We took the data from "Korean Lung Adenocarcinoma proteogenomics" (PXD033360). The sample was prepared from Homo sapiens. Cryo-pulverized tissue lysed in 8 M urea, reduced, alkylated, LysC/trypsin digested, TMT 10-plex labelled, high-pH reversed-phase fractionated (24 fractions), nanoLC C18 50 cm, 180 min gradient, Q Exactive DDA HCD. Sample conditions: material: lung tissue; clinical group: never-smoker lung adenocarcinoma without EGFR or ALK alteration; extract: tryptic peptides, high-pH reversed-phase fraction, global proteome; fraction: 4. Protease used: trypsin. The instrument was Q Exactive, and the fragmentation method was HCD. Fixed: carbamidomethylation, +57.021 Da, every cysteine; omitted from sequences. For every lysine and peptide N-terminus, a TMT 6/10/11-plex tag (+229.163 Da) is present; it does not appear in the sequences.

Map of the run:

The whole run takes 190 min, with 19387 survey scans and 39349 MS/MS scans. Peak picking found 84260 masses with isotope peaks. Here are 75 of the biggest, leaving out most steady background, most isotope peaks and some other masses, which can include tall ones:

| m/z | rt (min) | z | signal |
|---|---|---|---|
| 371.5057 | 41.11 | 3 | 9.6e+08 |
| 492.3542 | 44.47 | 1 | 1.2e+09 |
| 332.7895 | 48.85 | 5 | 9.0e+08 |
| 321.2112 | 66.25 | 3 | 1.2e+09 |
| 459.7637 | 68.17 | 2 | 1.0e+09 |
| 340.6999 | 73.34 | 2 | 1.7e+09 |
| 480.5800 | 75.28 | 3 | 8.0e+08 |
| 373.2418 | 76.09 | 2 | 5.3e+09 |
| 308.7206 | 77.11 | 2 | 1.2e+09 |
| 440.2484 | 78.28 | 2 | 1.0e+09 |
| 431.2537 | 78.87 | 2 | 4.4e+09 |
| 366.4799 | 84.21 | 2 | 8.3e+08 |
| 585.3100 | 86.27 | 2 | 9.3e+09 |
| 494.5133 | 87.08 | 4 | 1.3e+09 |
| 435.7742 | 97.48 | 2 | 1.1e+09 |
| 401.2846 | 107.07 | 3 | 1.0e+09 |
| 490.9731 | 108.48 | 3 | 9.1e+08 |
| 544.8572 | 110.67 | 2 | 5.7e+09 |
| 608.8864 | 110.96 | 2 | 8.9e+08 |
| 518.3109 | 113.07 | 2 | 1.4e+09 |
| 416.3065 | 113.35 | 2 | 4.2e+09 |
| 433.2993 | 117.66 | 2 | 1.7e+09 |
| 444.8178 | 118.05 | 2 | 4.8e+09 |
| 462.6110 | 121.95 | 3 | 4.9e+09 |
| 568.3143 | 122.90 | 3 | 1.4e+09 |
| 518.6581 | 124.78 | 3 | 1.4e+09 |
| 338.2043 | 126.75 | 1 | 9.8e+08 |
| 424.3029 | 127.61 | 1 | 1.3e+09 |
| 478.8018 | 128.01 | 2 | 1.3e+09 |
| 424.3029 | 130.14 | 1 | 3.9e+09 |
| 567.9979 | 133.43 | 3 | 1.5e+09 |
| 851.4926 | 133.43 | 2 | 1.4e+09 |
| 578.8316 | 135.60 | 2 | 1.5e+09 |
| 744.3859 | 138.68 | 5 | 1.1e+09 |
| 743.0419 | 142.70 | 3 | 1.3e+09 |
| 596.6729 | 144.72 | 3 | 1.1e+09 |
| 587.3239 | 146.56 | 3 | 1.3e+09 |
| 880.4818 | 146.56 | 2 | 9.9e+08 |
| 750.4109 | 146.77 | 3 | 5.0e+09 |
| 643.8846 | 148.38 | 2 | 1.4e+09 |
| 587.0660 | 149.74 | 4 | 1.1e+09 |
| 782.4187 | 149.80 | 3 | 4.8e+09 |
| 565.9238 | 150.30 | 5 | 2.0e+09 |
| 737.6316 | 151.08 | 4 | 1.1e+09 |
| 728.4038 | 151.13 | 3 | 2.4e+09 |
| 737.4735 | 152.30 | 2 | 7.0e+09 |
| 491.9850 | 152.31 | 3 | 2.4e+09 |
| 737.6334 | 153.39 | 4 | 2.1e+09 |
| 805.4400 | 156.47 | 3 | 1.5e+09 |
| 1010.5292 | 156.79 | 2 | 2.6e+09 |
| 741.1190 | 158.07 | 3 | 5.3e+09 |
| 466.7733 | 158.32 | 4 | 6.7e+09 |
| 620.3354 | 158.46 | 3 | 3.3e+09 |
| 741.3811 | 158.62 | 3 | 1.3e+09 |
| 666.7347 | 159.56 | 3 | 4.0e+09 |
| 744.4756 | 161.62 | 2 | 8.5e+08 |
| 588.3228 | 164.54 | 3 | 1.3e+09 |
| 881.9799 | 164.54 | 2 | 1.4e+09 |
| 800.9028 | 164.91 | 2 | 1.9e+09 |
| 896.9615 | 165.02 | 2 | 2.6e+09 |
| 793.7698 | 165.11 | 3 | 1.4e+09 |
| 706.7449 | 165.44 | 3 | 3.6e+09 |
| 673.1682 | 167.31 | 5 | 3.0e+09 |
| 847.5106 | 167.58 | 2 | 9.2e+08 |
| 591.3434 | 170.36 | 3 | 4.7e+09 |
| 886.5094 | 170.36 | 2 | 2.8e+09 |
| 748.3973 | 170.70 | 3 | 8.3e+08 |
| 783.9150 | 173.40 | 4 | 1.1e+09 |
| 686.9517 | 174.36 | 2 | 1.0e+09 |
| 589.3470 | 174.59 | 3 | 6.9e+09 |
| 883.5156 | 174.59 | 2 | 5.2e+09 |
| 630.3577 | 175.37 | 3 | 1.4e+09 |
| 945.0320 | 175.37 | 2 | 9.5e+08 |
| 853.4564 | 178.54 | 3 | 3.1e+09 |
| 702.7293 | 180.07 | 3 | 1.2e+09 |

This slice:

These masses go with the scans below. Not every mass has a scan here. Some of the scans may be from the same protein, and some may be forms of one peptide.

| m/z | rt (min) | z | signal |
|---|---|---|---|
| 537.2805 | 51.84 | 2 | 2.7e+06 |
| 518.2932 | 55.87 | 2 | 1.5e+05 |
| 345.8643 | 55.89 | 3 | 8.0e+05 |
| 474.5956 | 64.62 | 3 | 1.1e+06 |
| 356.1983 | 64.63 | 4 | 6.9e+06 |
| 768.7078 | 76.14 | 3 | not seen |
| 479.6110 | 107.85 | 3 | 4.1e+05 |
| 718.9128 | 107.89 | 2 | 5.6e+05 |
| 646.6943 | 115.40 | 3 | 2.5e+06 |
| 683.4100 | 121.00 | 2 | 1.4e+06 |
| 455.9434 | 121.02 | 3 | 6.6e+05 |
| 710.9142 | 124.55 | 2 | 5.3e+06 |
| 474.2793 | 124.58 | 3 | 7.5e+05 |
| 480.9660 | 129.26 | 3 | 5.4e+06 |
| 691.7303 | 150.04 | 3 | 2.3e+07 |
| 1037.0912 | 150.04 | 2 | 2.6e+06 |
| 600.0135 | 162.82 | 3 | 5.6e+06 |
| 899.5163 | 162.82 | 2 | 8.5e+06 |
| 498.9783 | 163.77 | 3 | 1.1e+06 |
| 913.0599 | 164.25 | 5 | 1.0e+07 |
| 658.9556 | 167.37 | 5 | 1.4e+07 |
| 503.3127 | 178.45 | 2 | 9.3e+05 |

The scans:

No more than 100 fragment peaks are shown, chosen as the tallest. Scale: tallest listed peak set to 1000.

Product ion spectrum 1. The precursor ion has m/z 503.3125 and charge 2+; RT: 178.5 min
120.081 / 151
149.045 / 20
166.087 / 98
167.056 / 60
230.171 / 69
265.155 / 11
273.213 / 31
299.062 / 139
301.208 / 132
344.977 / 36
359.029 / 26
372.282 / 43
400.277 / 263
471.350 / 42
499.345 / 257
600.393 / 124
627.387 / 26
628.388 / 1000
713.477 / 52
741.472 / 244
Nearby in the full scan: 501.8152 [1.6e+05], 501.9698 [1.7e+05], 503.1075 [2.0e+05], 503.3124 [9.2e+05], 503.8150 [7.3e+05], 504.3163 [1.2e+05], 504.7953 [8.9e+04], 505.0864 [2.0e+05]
Peptide call: AVVELVF 99%
Source protein: IgGFc-binding protein (FCGBP, Q9Y6R7)
Ion assignments:
120.08 immonium F
166.09 y1
230.17 intact tag
265.16 y2
273.21 a1
301.21 b1
372.28 a2
400.28 b2
471.35 a3
499.35 b3
600.39 a4
628.39 b4
713.48 a5
741.47 b5

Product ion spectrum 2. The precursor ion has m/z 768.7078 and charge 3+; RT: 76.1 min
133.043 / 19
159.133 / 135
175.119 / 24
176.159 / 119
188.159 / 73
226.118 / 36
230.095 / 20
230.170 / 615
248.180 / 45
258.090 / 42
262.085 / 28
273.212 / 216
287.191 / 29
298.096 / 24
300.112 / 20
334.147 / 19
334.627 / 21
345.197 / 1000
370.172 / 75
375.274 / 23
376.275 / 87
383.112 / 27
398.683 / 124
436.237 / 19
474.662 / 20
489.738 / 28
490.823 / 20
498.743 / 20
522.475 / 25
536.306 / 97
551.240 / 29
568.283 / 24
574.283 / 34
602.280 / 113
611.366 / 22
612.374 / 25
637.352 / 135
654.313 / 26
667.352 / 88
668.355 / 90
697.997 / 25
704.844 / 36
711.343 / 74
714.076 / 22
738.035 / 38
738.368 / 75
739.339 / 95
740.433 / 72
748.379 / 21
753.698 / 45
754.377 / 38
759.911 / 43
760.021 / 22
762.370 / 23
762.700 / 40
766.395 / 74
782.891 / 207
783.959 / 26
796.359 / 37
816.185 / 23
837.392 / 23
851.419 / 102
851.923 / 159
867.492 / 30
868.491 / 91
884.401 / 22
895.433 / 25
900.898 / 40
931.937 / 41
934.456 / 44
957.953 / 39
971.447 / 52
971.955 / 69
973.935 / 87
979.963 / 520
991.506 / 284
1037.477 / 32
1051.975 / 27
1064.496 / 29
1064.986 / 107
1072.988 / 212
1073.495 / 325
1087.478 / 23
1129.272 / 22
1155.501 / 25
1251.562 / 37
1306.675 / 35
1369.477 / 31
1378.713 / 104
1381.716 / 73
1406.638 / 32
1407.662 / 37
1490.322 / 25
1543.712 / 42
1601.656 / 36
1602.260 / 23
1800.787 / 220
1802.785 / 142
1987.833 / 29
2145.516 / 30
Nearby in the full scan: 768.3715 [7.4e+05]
Peptide call: DPCHGVTCRPQETCK via the M+1 peak 99%
Source protein: IgGFc-binding protein (FCGBP, Q9Y6R7)
Ion assignments:
133.04 immonium C(cam)
226.12 int(PQ)
230.10 int(PC-CO)
230.17 intact tag
258.09 int(PC)
262.09 int(TC)
298.10 int(CH)
345.20 b1
370.17 b4²⁺
376.28 y1
398.68 b5²⁺
489.74 b7-H2O²⁺
498.74 b7²⁺
536.31 y2
551.24 int(PCHGV)
574.28 a3
602.28 b3
637.35 y3
704.84 y9²⁺
711.34 a4
739.34 b4
748.38 y4-H2O
754.38 y10²⁺
762.37 precursor-H2O³⁺
762.70 precursor-NH3³⁺
766.40 y4
782.89 y11²⁺
796.36 b5
851.42 y12²⁺
851.92 y12²⁺+i
884.40 b13²⁺
895.43 b6
971.45 y14-NH3²⁺
971.96 y14-NH3²⁺+i
979.96 y14²⁺
991.51 y6

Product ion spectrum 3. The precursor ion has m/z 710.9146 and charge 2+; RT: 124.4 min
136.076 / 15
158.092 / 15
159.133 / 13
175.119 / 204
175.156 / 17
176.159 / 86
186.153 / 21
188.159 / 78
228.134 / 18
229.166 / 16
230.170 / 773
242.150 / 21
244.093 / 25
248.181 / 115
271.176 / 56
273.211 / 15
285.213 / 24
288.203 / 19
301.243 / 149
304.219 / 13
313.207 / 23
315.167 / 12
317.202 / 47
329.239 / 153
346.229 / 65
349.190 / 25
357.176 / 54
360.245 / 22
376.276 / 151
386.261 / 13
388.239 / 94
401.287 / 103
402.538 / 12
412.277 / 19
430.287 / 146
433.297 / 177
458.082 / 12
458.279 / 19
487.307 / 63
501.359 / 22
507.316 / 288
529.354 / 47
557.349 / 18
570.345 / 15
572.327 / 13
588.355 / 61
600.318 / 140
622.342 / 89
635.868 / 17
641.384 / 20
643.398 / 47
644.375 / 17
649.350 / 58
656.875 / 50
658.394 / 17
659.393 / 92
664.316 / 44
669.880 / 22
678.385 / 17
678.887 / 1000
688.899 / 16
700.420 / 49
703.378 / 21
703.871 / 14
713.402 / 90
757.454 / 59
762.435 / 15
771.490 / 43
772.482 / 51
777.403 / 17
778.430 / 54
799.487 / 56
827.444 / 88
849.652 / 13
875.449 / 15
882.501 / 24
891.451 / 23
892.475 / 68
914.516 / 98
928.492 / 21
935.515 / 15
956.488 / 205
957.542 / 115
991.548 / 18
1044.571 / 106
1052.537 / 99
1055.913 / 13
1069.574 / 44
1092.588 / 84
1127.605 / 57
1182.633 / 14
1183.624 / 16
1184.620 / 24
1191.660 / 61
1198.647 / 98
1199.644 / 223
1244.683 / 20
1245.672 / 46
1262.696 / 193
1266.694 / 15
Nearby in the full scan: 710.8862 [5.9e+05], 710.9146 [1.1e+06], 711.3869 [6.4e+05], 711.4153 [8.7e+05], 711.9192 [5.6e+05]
Peptide call: VTVNGVDMK 99%
Source protein: IgGFc-binding protein (FCGBP, Q9Y6R7)
Ion assignments:
230.17 intact tag
301.24 a1
315.17 int(TVN)
329.24 b1
376.28 y1
412.28 b2-H2O
430.29 b2
501.36 a3
507.32 y2
529.35 b3
622.34 y3
643.40 b4
700.42 b5
771.49 a6
778.43 y5
799.49 b6
875.45 y6-NH3
892.48 y6
914.52 b7
991.55 y7
1092.59 y8

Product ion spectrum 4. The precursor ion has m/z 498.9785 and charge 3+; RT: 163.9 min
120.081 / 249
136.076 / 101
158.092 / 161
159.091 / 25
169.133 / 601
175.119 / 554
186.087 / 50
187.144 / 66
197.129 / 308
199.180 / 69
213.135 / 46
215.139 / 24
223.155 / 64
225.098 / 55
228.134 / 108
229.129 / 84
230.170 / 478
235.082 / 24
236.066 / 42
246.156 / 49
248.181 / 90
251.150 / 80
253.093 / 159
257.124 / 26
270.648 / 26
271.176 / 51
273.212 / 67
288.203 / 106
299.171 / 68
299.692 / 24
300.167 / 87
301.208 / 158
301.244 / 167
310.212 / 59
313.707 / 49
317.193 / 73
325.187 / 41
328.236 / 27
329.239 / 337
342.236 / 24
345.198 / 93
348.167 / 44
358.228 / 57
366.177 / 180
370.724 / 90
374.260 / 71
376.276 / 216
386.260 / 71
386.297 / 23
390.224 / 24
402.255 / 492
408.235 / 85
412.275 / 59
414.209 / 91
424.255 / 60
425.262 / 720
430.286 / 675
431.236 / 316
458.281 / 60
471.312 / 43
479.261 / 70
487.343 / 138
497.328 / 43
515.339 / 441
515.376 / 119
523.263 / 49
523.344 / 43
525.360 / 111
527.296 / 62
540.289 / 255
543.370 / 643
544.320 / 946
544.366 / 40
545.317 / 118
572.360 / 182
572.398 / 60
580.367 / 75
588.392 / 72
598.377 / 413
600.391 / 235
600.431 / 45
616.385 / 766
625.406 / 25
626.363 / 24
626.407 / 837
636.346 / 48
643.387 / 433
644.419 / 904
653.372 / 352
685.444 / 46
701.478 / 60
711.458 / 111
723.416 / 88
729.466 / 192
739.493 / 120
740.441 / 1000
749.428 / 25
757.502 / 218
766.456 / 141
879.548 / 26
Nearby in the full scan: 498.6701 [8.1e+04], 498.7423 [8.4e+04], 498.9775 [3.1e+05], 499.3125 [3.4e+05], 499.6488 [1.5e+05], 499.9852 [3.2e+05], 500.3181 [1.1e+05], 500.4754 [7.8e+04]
Peptide call: ATLTLLLDHLR 99%
Source protein: Rho GTPase-activating protein SYDE1 (SYDE1, Q6ZW31)
Ion assignments:
158.09 y1-NH3
175.12 y1
213.14 y3²⁺
230.17 intact tag
270.65 y4²⁺
271.18 y2-NH3
273.21 a1
288.20 y2
301.21 b1
366.18 int(LDH)
374.26 a2
402.26 b2
408.24 y3-NH3
425.26 y3
479.26 int(LLDH)
487.34 a3
497.33 b3-H2O
515.34 b3
523.26 y4-NH3
540.29 y4
588.39 a4
598.38 b4-H2O
616.39 b4
636.35 y5-NH3
653.37 y5
701.48 a5
711.46 b5-H2O
729.47 b5
749.43 y6-NH3
766.46 y6
879.55 y7

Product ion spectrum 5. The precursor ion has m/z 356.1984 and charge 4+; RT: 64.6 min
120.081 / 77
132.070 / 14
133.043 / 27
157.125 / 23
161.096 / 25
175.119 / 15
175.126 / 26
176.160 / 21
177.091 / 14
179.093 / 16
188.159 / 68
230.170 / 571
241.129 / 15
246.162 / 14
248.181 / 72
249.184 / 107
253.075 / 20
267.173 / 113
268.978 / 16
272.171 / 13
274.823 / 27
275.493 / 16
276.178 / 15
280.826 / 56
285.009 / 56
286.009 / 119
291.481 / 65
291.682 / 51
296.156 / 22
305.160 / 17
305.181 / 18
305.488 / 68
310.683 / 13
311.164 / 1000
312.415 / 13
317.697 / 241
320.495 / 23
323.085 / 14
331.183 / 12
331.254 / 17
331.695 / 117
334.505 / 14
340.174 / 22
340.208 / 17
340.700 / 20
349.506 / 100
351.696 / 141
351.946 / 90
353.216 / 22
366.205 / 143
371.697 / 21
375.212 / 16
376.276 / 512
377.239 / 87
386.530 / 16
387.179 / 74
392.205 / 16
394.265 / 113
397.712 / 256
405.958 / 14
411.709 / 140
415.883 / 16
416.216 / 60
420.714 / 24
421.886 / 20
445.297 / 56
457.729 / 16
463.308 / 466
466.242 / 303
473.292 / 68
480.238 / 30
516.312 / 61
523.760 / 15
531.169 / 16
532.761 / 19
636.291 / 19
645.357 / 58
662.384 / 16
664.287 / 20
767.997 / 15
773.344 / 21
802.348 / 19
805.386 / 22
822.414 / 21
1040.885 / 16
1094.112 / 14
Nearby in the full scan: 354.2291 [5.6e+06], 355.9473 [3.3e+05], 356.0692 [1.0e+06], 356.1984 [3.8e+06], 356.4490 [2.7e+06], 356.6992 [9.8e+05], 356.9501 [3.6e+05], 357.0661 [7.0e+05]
Peptide call: FRECHSK 99%
Source protein: IgGFc-binding protein (FCGBP, Q9Y6R7)
Ion assignments:
120.08 immonium F
133.04 immonium C(cam)
230.17 intact tag
267.17 b2²⁺
291.68 y3-H2O²⁺
320.50 b5³⁺
331.70 b3²⁺
349.51 b6³⁺
351.70 precursor-H2O⁴⁺
351.95 precursor-H2O⁴⁺+i
371.70 y4-H2O²⁺
376.28 y1
377.24 b1
411.71 b4²⁺
445.30 y2-H2O
463.31 y2
480.24 b5²⁺
516.31 b2-NH3
523.76 b6²⁺
645.36 b3-NH3
662.38 b3
805.39 b4-NH3
822.41 b4

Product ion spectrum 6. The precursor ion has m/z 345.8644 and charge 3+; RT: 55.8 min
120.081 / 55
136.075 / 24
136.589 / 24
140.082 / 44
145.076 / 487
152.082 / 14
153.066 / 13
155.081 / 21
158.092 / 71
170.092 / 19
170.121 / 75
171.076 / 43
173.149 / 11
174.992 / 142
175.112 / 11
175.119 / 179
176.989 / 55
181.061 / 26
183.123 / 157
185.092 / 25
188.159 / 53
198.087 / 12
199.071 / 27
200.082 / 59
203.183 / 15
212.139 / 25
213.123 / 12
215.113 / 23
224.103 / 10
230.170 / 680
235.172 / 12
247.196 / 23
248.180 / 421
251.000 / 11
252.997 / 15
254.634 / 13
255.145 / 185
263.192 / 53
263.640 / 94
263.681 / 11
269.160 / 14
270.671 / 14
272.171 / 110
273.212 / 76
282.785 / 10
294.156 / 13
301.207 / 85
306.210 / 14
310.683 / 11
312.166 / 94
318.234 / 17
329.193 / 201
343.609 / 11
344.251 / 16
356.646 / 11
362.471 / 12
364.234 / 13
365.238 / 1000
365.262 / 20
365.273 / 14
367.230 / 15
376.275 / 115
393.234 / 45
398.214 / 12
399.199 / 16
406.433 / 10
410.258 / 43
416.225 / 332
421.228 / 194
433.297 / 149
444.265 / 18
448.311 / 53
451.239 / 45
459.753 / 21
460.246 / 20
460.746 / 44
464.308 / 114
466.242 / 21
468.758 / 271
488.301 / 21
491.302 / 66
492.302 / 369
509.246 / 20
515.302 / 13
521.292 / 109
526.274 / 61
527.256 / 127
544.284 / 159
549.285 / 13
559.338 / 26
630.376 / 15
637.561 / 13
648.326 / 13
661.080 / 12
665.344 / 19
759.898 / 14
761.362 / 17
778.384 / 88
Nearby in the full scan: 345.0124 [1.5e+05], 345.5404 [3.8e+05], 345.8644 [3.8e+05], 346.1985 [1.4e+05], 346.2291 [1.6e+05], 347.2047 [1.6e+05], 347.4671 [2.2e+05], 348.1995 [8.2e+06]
Peptide call: VYQSGPR 95%
Source protein: IgGFc-binding protein (FCGBP, Q9Y6R7)
Ion assignments:
136.08 immonium Y
136.59 y2²⁺
158.09 y1-NH3
175.12 y1
230.17 intact tag
255.15 y2-NH3
263.64 y5-H2O²⁺
272.17 y2
312.17 y3-NH3
329.19 y3
398.21 y4-H2O
399.20 y4-NH3
416.23 y4
464.31 a2
492.30 b2
526.27 y5-H2O
527.26 y5-NH3
544.28 y5

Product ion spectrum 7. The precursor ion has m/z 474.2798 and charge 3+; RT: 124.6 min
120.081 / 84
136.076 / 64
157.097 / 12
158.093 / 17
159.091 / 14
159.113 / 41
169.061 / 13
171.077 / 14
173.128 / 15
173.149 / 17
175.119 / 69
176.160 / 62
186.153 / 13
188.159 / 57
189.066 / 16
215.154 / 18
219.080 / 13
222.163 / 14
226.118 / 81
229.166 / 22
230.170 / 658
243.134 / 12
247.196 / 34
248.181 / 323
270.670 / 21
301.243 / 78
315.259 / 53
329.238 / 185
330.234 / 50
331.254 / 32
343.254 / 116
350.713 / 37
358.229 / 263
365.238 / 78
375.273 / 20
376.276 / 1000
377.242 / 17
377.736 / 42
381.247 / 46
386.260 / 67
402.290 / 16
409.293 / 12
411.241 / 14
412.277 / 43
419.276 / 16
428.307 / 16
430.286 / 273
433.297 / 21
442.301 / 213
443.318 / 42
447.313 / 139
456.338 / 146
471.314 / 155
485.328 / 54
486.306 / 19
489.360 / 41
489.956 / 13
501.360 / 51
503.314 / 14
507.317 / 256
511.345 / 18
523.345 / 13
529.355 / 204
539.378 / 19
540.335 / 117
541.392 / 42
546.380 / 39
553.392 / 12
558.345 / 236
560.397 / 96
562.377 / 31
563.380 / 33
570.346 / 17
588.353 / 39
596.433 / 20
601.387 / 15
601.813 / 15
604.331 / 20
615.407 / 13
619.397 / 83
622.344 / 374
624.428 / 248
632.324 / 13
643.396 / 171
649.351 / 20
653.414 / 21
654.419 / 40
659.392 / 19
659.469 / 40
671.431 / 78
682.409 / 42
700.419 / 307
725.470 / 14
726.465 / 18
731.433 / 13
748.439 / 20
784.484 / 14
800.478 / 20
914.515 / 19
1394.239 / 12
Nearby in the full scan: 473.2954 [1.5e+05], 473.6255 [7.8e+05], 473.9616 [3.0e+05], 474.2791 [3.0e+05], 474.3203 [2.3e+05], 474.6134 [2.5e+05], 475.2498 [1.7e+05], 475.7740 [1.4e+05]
The same neutral mass as scan 3, at another charge and at about the same time. Recurring here: that scan's b2, b3, b4, b5, b7, y1, y2 and y3.
Peptide call: VTVNGVDMK 99%
Source protein: IgGFc-binding protein (FCGBP, Q9Y6R7)
Ion assignments:
230.17 intact tag
301.24 a1
329.24 b1
376.28 y1
402.29 a2
412.28 b2-H2O
430.29 b2
501.36 a3
507.32 y2
511.35 b3-H2O
529.36 b3
604.33 y3-H2O
615.41 a4
622.34 y3
643.40 b4
682.41 b5-H2O
700.42 b5
914.52 b7
Apparently also in the isolation window: QISLEGSVK, 3+, precursor 473.63. Ions: b2 471.31, b3 558.35, y3 562.38, y4 619.40, b4 671.43, y5 748.44

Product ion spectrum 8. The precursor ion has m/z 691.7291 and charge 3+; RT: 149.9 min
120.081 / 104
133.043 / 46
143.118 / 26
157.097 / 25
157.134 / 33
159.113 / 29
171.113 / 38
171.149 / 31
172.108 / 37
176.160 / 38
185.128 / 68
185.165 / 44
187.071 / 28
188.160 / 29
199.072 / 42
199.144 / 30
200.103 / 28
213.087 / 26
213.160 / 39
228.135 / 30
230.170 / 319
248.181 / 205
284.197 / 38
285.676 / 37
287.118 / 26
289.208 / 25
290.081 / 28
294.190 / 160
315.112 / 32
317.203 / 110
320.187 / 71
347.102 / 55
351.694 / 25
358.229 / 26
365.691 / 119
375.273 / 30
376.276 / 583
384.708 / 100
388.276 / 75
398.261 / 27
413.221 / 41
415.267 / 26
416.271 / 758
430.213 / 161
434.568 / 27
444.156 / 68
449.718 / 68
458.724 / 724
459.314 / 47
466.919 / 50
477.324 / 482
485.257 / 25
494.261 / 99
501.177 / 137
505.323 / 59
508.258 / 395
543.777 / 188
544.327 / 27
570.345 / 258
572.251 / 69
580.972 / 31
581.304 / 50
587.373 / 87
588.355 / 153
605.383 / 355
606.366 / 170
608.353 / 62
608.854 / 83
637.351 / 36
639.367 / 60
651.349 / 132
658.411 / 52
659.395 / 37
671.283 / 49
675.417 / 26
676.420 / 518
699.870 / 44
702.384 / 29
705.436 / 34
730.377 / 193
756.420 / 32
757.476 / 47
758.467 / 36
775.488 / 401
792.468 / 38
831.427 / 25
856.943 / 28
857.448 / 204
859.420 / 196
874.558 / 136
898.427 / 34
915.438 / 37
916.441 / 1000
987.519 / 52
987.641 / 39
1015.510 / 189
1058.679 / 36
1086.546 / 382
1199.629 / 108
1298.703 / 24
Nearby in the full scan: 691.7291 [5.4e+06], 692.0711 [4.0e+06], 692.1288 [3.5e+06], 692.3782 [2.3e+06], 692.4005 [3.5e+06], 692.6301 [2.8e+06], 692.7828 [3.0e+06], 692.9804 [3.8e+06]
Peptide call: SVPGCEGVALVVAQTK 99%
Source protein: IgGFc-binding protein (FCGBP, Q9Y6R7)
Ion assignments:
133.04 immonium C(cam)
143.12 int(VA-CO)
157.10 int(GV)
157.13 int(AL-CO)
171.11 int(VA)
171.15 int(VV-CO)
172.11 int(AQ-CO)
185.13 int(AL)
185.17 int(LV-CO)
187.07 int(EG)
199.14 int(VV)
200.10 int(AQ)
213.16 int(LV)
228.14 int(GVA)
230.17 intact tag
284.20 int(VAL)
289.21 a1
290.08 int(CE)
294.19 y3-H2O²⁺
315.11 int(PGC)
317.20 b1
347.10 int(GCE)
376.28 y1
388.28 a2
398.26 b2-H2O
416.27 b2
444.16 int(PGCE)
459.31 y2-H2O
477.32 y2
501.18 int(PGCEG)
570.35 b4
587.37 y3-H2O
588.36 y3-NH3
605.38 y3
658.41 y4-H2O
659.40 y4-NH3
676.42 y4
702.38 a5
730.38 b5
757.48 y5-H2O
758.47 y5-NH3
775.49 y5
831.43 a6
859.42 b6
874.56 y6
898.43 b7-H2O
916.44 b7
987.52 a8
987.64 y7
1015.51 b8
1058.68 y8
1086.55 b9
1199.63 b10
1298.70 b11

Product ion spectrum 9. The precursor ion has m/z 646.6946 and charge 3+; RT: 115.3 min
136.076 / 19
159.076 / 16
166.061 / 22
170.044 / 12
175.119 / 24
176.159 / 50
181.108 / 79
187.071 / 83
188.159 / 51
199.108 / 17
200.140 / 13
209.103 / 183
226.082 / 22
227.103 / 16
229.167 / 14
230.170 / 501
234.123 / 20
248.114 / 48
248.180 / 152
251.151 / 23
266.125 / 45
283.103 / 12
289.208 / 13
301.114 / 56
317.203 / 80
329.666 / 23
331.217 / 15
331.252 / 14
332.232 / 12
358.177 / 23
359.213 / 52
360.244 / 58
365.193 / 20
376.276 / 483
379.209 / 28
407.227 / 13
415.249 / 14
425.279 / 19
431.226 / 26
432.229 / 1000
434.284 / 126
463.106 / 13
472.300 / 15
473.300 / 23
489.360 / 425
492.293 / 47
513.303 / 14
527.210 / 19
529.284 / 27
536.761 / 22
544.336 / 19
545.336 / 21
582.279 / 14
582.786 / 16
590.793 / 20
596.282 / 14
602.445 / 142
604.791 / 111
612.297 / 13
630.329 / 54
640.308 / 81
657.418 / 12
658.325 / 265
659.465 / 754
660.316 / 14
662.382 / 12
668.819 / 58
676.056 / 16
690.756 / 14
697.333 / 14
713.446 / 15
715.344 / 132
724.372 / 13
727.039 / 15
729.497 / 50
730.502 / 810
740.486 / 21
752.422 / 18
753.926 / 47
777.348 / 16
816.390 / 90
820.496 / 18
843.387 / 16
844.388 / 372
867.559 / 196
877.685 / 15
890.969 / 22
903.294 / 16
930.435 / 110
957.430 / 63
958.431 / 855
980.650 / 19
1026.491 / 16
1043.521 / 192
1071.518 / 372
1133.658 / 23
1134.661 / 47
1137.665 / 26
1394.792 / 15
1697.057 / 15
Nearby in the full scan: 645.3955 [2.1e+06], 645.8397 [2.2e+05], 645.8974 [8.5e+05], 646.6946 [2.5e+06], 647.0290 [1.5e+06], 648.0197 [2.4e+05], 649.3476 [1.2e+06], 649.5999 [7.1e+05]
Peptide call: SDPEGENIHAGLLK 99%
Source protein: Pyridoxal-dependent decarboxylase domain-containing protein 1 (PDXDC1, Q6P996)
Ion assignments:
159.08 int(EG-CO)
181.11 int(HA-CO)
187.07 int(EG)
199.11 int(PE-CO)
209.10 int(HA)
227.10 int(PE)
230.17 intact tag
251.15 int(IH)
266.13 int(HAG)
283.10 int(GEN-H2O)
289.21 a1
301.11 int(GEN)
317.20 b1
365.19 int(NIH)
376.28 y1
379.21 int(IHAG)
432.23 b2
434.28 y6²⁺
489.36 y2
527.21 int(PEGEN)
529.28 b3
596.28 b9-NH3²⁺
602.45 y3
604.79 b9²⁺
630.33 a4
640.31 b10²⁺
658.33 b4
659.47 y4
668.82 b11²⁺
697.33 b5-H2O
715.34 b5
730.50 y5
753.93 y12²⁺
816.39 a6
844.39 b6
867.56 y6
930.44 a7
958.43 b7
980.65 y7
1043.52 a8
1071.52 b8

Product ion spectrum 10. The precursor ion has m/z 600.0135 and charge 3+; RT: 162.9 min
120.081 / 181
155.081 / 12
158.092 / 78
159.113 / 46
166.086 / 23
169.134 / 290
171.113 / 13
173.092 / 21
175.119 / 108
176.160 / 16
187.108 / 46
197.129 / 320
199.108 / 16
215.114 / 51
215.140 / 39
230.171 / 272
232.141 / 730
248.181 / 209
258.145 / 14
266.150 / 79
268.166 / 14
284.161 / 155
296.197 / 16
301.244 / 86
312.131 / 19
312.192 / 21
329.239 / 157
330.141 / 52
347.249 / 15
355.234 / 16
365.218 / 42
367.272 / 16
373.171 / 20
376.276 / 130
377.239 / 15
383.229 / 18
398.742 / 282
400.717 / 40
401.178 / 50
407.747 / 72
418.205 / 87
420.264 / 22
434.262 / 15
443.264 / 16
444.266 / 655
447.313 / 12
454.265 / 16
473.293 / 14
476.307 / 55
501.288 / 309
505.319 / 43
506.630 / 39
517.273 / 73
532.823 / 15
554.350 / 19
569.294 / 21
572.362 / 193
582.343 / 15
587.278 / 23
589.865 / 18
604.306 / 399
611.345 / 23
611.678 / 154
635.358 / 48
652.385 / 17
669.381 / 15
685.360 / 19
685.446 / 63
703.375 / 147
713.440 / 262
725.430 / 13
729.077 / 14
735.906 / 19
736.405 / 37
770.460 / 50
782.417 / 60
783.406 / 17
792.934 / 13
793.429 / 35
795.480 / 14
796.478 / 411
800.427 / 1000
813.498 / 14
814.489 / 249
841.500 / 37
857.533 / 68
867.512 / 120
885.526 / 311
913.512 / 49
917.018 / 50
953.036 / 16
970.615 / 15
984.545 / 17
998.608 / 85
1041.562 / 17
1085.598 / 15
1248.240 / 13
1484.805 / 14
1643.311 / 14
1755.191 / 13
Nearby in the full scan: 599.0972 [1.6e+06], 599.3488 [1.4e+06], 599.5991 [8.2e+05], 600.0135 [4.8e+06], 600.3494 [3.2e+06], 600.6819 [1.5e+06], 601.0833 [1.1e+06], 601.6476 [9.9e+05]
Peptide call: VN[+0.9840]GVLTALPVSVADGR 99%
Source protein: IgGFc-binding protein (FCGBP, Q9Y6R7)
Ion assignments:
155.08 int(TA-H2O)
158.09 y1-NH3
159.11 int(VS-CO)
169.13 int(PV-CO)
171.11 int(VA)
173.09 int(TA)
175.12 y1
187.11 int(VS)
197.13 int(PV)
215.11 y2-NH3
215.14 int(LT)
230.17 intact tag
232.14 y2
258.15 int(SVA)
266.15 int(PVS-H2O)
284.16 int(PVS)
301.24 a1
329.24 b1
330.14 y3-NH3
373.17 int(SVAD)
383.23 int(TALP)
400.72 y8²⁺
401.18 y4-NH3
418.21 y4
444.27 b2
454.27 int(PVSVA)
473.29 a3
501.29 b3
517.27 y5
569.29 int(PVSVAD)
582.34 b4-H2O
587.28 y6-NH3
604.31 y6
669.38 y14-NH3²⁺
685.36 y7-H2O
685.45 a5
703.38 y7
713.44 b5
782.42 y8-H2O
783.41 y8-NH3
796.48 b6-H2O
800.43 y8
814.49 b6
857.53 a7
867.51 b7-H2O
885.53 b7
913.51 y9
970.62 a8
984.55 y10
998.61 b8
1085.60 y11

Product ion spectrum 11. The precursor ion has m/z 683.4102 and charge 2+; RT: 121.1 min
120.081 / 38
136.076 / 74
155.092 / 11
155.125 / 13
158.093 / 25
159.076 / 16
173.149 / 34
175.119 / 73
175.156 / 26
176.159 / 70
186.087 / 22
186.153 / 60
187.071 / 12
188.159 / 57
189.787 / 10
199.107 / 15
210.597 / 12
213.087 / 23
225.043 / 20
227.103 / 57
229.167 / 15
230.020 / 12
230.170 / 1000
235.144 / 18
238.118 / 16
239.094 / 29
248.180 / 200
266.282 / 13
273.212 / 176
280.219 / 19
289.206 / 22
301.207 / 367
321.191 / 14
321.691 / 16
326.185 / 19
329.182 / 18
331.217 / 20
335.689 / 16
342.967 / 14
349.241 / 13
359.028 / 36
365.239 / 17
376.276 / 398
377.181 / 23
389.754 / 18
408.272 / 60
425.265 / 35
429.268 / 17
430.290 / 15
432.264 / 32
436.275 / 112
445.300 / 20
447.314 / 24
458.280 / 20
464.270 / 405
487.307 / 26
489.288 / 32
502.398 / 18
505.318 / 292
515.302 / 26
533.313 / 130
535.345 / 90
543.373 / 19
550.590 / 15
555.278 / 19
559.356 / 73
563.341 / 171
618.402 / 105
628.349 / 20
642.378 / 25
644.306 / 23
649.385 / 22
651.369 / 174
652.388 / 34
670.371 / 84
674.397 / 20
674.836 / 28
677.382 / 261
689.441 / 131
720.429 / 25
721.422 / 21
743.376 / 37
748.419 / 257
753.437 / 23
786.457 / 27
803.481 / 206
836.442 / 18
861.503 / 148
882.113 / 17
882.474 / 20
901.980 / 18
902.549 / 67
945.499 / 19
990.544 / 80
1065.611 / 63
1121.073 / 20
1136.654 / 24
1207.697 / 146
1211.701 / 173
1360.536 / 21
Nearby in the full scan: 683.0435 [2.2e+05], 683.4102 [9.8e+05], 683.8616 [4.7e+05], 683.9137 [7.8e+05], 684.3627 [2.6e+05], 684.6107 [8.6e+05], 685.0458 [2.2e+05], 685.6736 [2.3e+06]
Peptide call: AYVNAIEK 99%
Source protein: Glutamate dehydrogenase 2, mitochondrial (GLUD2, P49448) (or a close relative)
Ion assignments:
136.08 immonium Y
158.09 int(NA-CO)
186.09 int(NA)
230.17 intact tag
273.21 a1
301.21 b1
376.28 y1
377.18 int(YVN)
436.28 a2
464.27 b2
487.31 y2-H2O
505.32 y2
533.31 y7²⁺
535.35 a3
563.34 b3
618.40 y3
649.39 a4
677.38 b4
689.44 y4
720.43 a5
748.42 b5
786.46 y5-NH3
803.48 y5
861.50 b6
902.55 y6
990.54 b7
1065.61 y7

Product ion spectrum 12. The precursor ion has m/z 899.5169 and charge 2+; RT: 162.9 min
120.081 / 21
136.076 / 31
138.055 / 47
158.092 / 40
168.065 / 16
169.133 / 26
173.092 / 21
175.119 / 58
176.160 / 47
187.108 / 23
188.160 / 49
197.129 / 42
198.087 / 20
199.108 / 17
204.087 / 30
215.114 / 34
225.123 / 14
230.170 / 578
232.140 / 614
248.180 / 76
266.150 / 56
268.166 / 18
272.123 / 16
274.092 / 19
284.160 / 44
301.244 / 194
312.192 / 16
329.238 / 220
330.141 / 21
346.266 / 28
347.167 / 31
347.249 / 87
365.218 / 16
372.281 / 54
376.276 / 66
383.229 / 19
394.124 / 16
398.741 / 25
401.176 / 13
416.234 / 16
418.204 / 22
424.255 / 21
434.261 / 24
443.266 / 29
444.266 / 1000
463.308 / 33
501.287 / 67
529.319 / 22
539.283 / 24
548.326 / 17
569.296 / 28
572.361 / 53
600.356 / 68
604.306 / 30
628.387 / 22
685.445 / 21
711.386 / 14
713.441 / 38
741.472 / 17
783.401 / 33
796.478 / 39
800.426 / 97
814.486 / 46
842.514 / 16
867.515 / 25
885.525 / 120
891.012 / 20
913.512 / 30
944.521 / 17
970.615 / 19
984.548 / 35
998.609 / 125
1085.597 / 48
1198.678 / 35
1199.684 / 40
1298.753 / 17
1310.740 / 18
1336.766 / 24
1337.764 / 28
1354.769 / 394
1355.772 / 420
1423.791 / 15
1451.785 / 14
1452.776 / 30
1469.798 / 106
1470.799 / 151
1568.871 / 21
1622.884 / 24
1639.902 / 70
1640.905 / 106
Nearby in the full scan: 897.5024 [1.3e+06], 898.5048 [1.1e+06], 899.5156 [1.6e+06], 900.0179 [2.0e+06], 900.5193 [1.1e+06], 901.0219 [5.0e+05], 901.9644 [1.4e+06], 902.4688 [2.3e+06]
The same neutral mass as scan 10, at another charge and at about the same time. Recurring here: scan 10's y1, y2, y4, y6, y8, y9, y10 and y11.
Peptide call: VN[+0.9840]GVLTALPVSVADGR 99%
Source protein: IgGFc-binding protein (FCGBP, Q9Y6R7)
Ion assignments:
158.09 y1-NH3
169.13 int(PV-CO)
173.09 int(TA)
175.12 y1
187.11 int(VS)
197.13 int(PV)
215.11 y2-NH3
230.17 intact tag
232.14 y2
266.15 int(PVS-H2O)
272.12 int(N[+0.9840]GV)
284.16 int(PVS)
301.24 a1
329.24 b1
330.14 y3-NH3
347.17 y3
383.23 int(TALP)
401.18 y4-NH3
418.20 y4
444.27 b2
501.29 b3
569.30 int(PVSVAD)
572.36 a4
600.36 b4
604.31 y6
685.45 a5
713.44 b5
783.40 y8-NH3
796.48 b6-H2O
800.43 y8
814.49 b6
867.52 b7-H2O
885.53 b7
891.01 precursor-NH3²⁺
913.51 y9
970.62 a8
984.55 y10
998.61 b8
1085.60 y11
1198.68 y12
1199.68 y12+i
1336.77 y14-H2O
1337.76 y14-H2O+i
1354.77 y14
1355.77 y14+i
1451.79 y15-H2O
1452.78 y15-NH3
1469.80 y15
1470.80 y15+i

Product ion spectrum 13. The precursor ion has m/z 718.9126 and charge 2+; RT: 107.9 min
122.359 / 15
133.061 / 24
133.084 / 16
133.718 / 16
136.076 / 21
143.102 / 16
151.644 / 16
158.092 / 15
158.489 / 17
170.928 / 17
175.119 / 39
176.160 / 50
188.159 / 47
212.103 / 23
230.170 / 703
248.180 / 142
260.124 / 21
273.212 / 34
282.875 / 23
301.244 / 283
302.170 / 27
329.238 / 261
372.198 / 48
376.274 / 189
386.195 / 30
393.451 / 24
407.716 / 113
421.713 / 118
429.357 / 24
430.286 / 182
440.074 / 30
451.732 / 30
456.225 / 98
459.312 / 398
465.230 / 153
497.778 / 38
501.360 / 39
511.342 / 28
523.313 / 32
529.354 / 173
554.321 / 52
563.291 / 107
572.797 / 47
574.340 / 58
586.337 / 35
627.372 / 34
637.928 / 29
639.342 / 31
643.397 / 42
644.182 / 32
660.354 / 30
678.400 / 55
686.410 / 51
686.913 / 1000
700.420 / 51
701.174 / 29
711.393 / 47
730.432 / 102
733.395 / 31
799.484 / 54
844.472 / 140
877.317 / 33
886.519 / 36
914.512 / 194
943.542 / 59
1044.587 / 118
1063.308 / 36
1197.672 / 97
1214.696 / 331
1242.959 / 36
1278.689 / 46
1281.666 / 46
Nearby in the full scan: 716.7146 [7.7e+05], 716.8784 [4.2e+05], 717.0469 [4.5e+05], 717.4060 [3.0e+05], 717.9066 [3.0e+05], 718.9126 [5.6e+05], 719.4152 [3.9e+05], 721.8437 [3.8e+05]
Compared with scan 7, this peptide measures about 15.99 Da heavier. Recurring here: scan 7's b1, b2, b3, b4, b5, b7 and y1. Shifted by that mass: scan 7's y2 to 523.31.
Peptide call: VTVNGVDM[+15.9949]K 99%
Source protein: IgGFc-binding protein (FCGBP, Q9Y6R7)
Ion assignments:
230.17 intact tag
301.24 a1
329.24 b1
376.27 y1
430.29 b2
459.31 y2-CH4SO
501.36 a3
511.34 b3-H2O
523.31 y2
529.35 b3
574.34 y3-CH4SO
643.40 b4
686.91 precursor-CH4SO²⁺
700.42 b5
730.43 y5-CH4SO
799.48 b6
844.47 y6-CH4SO
886.52 a7
914.51 b7
943.54 y7-CH4SO
1044.59 y8-CH4SO

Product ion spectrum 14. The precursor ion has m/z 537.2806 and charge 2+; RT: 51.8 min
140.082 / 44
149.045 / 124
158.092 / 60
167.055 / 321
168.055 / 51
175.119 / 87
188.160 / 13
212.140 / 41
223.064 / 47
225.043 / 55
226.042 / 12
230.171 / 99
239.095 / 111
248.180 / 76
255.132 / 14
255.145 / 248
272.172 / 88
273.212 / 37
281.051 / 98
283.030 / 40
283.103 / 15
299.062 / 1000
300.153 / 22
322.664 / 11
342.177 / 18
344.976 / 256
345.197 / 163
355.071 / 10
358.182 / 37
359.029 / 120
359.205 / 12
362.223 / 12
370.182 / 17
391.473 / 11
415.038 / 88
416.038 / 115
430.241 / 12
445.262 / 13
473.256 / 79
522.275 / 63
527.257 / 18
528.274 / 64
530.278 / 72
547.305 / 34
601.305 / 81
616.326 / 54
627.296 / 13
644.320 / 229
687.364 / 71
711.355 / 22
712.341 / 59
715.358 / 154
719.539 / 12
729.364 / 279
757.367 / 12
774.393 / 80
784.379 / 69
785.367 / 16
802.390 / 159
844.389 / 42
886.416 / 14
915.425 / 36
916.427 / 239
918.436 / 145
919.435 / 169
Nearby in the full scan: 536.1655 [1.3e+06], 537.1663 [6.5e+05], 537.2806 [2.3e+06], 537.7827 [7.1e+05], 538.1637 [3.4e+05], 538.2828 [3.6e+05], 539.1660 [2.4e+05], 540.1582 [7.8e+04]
Peptide call: DQGNASPR 99%
Source protein: Protein transport protein Sec24C (SEC24C, P53992) (or a close relative)
Ion assignments:
158.09 y1-NH3
175.12 y1
230.17 intact tag
255.15 y2-NH3
272.17 y2
342.18 y3-NH3
345.20 b1
359.21 y3
430.24 y4
445.26 a2
473.26 b2
527.26 y5-NH3
528.27 precursor-H2O²⁺
530.28 b3
601.31 y6
616.33 a4
627.30 b4-NH3
644.32 b4
687.36 a5
711.36 y7-H2O
712.34 y7-NH3
715.36 b5
729.36 y7
774.39 a6
784.38 b6-H2O
785.37 b6-NH3
802.39 b6

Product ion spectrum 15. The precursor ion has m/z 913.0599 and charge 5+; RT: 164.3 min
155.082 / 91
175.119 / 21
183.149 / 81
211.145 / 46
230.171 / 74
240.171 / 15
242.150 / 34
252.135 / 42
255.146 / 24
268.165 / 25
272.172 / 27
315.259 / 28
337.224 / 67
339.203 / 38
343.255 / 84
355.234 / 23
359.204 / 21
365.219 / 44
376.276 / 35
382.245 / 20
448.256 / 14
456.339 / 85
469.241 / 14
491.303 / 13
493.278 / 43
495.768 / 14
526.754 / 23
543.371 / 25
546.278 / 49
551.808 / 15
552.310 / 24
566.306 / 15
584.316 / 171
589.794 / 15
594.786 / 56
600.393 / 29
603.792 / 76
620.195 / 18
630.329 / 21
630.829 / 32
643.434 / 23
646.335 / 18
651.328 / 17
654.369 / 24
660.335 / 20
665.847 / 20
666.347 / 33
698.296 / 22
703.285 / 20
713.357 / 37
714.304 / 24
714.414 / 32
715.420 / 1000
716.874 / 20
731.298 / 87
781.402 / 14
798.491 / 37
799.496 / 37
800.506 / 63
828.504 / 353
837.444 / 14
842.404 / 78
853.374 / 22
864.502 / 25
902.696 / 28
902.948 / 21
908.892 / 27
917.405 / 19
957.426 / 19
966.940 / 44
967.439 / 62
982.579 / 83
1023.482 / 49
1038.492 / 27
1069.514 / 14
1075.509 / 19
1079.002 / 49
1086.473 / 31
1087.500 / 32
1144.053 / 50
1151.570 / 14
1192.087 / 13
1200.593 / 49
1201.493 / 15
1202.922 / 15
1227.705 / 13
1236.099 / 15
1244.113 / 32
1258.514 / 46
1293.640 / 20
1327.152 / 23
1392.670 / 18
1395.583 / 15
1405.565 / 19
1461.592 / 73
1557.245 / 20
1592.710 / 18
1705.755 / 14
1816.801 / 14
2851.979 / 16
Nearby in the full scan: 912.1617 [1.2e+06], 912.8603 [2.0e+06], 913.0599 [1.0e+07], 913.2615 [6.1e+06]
Peptide call: LISGDIPGPLQGSGQDM[+15.9949]VSILQLVQNLM[+15.9949]HGDEDEEPQSPR 90%
Source protein: Pyridoxal-dependent decarboxylase domain-containing protein 1 (PDXDC1, Q6P996)
Ion assignments:
155.08 int(PG)
175.12 y1
183.15 int(IP-CO)
211.15 int(IP)
230.17 intact tag
242.15 int(LQ)
252.14 int(PGP)
255.15 y2-NH3
268.17 int(IPG)
272.17 y2
315.26 a1
339.20 int(PLQ)
343.26 b1
355.23 int(ILQ)
359.20 y3
365.22 int(IPGP)
456.34 b2
493.28 int(PGPLQ)
543.37 b3
566.31 y5-H2O
584.32 y5
600.39 b4
698.30 y12²⁺
713.36 y6
715.42 b5
800.51 a6
828.50 b6
842.40 y7
957.43 y8
982.58 b8
1086.47 y9
1201.49 y10
1258.51 y11
1395.58 y12

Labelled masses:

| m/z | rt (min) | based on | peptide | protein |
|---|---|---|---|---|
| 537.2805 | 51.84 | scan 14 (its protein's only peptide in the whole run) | DQGNASPR | SEC24C (or a close relative) (rests on one peptide) |
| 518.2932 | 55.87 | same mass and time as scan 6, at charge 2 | VYQSGPR | FCGBP |
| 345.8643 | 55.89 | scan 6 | VYQSGPR | FCGBP |
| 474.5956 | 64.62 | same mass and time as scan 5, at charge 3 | FRECHSK | FCGBP |
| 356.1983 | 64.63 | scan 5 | FRECHSK | FCGBP |
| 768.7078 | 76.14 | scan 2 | DPCHGVTCRPQETCK via the M+1 peak | FCGBP |
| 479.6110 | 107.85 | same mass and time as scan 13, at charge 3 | VTVNGVDM[+15.9949]K | FCGBP |
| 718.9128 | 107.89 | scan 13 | VTVNGVDM[+15.9949]K | FCGBP |
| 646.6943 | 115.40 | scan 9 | SDPEGENIHAGLLK | PDXDC1 |
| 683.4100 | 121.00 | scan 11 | AYVNAIEK | GLUD2 (or a close relative) |
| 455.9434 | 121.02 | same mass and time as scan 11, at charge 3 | AYVNAIEK | GLUD2 (or a close relative) |
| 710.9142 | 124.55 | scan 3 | VTVNGVDMK | FCGBP |
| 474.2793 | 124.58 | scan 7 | VTVNGVDMK | FCGBP |
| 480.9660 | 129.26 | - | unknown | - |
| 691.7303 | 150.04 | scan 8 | SVPGCEGVALVVAQTK | FCGBP |
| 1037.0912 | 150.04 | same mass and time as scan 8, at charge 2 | SVPGCEGVALVVAQTK | FCGBP |
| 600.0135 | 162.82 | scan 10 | VN[+0.9840]GVLTALPVSVADGR | FCGBP |
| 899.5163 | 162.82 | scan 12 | VN[+0.9840]GVLTALPVSVADGR | FCGBP |
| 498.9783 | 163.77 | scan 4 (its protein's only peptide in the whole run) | ATLTLLLDHLR | SYDE1 (rests on one peptide) |
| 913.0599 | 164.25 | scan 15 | LISGDIPGPLQGSGQDM[+15.9949]VSILQLVQNLM[+15.9949]HGDEDEEPQSPR | PDXDC1 |
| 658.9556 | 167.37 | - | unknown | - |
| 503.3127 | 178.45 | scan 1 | AVVELVF | FCGBP |

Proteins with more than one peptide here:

- Scans 1, 2, 3, 5, 6, 7, 8, 10, 12 and 13: 7 peptides of IgGFc-binding protein (FCGBP, Q9Y6R7). These scans cover residues 350-365, 570-583, 1075-1081, 1329-1337, 1643-1657 and 1756-1771 of its 5405 residues.
- Scans 9 and 15: 2 peptides of Pyridoxal-dependent decarboxylase domain-containing protein 1 (PDXDC1, Q6P996). These scans cover residues 42-81 and 537-550 of its 788 residues.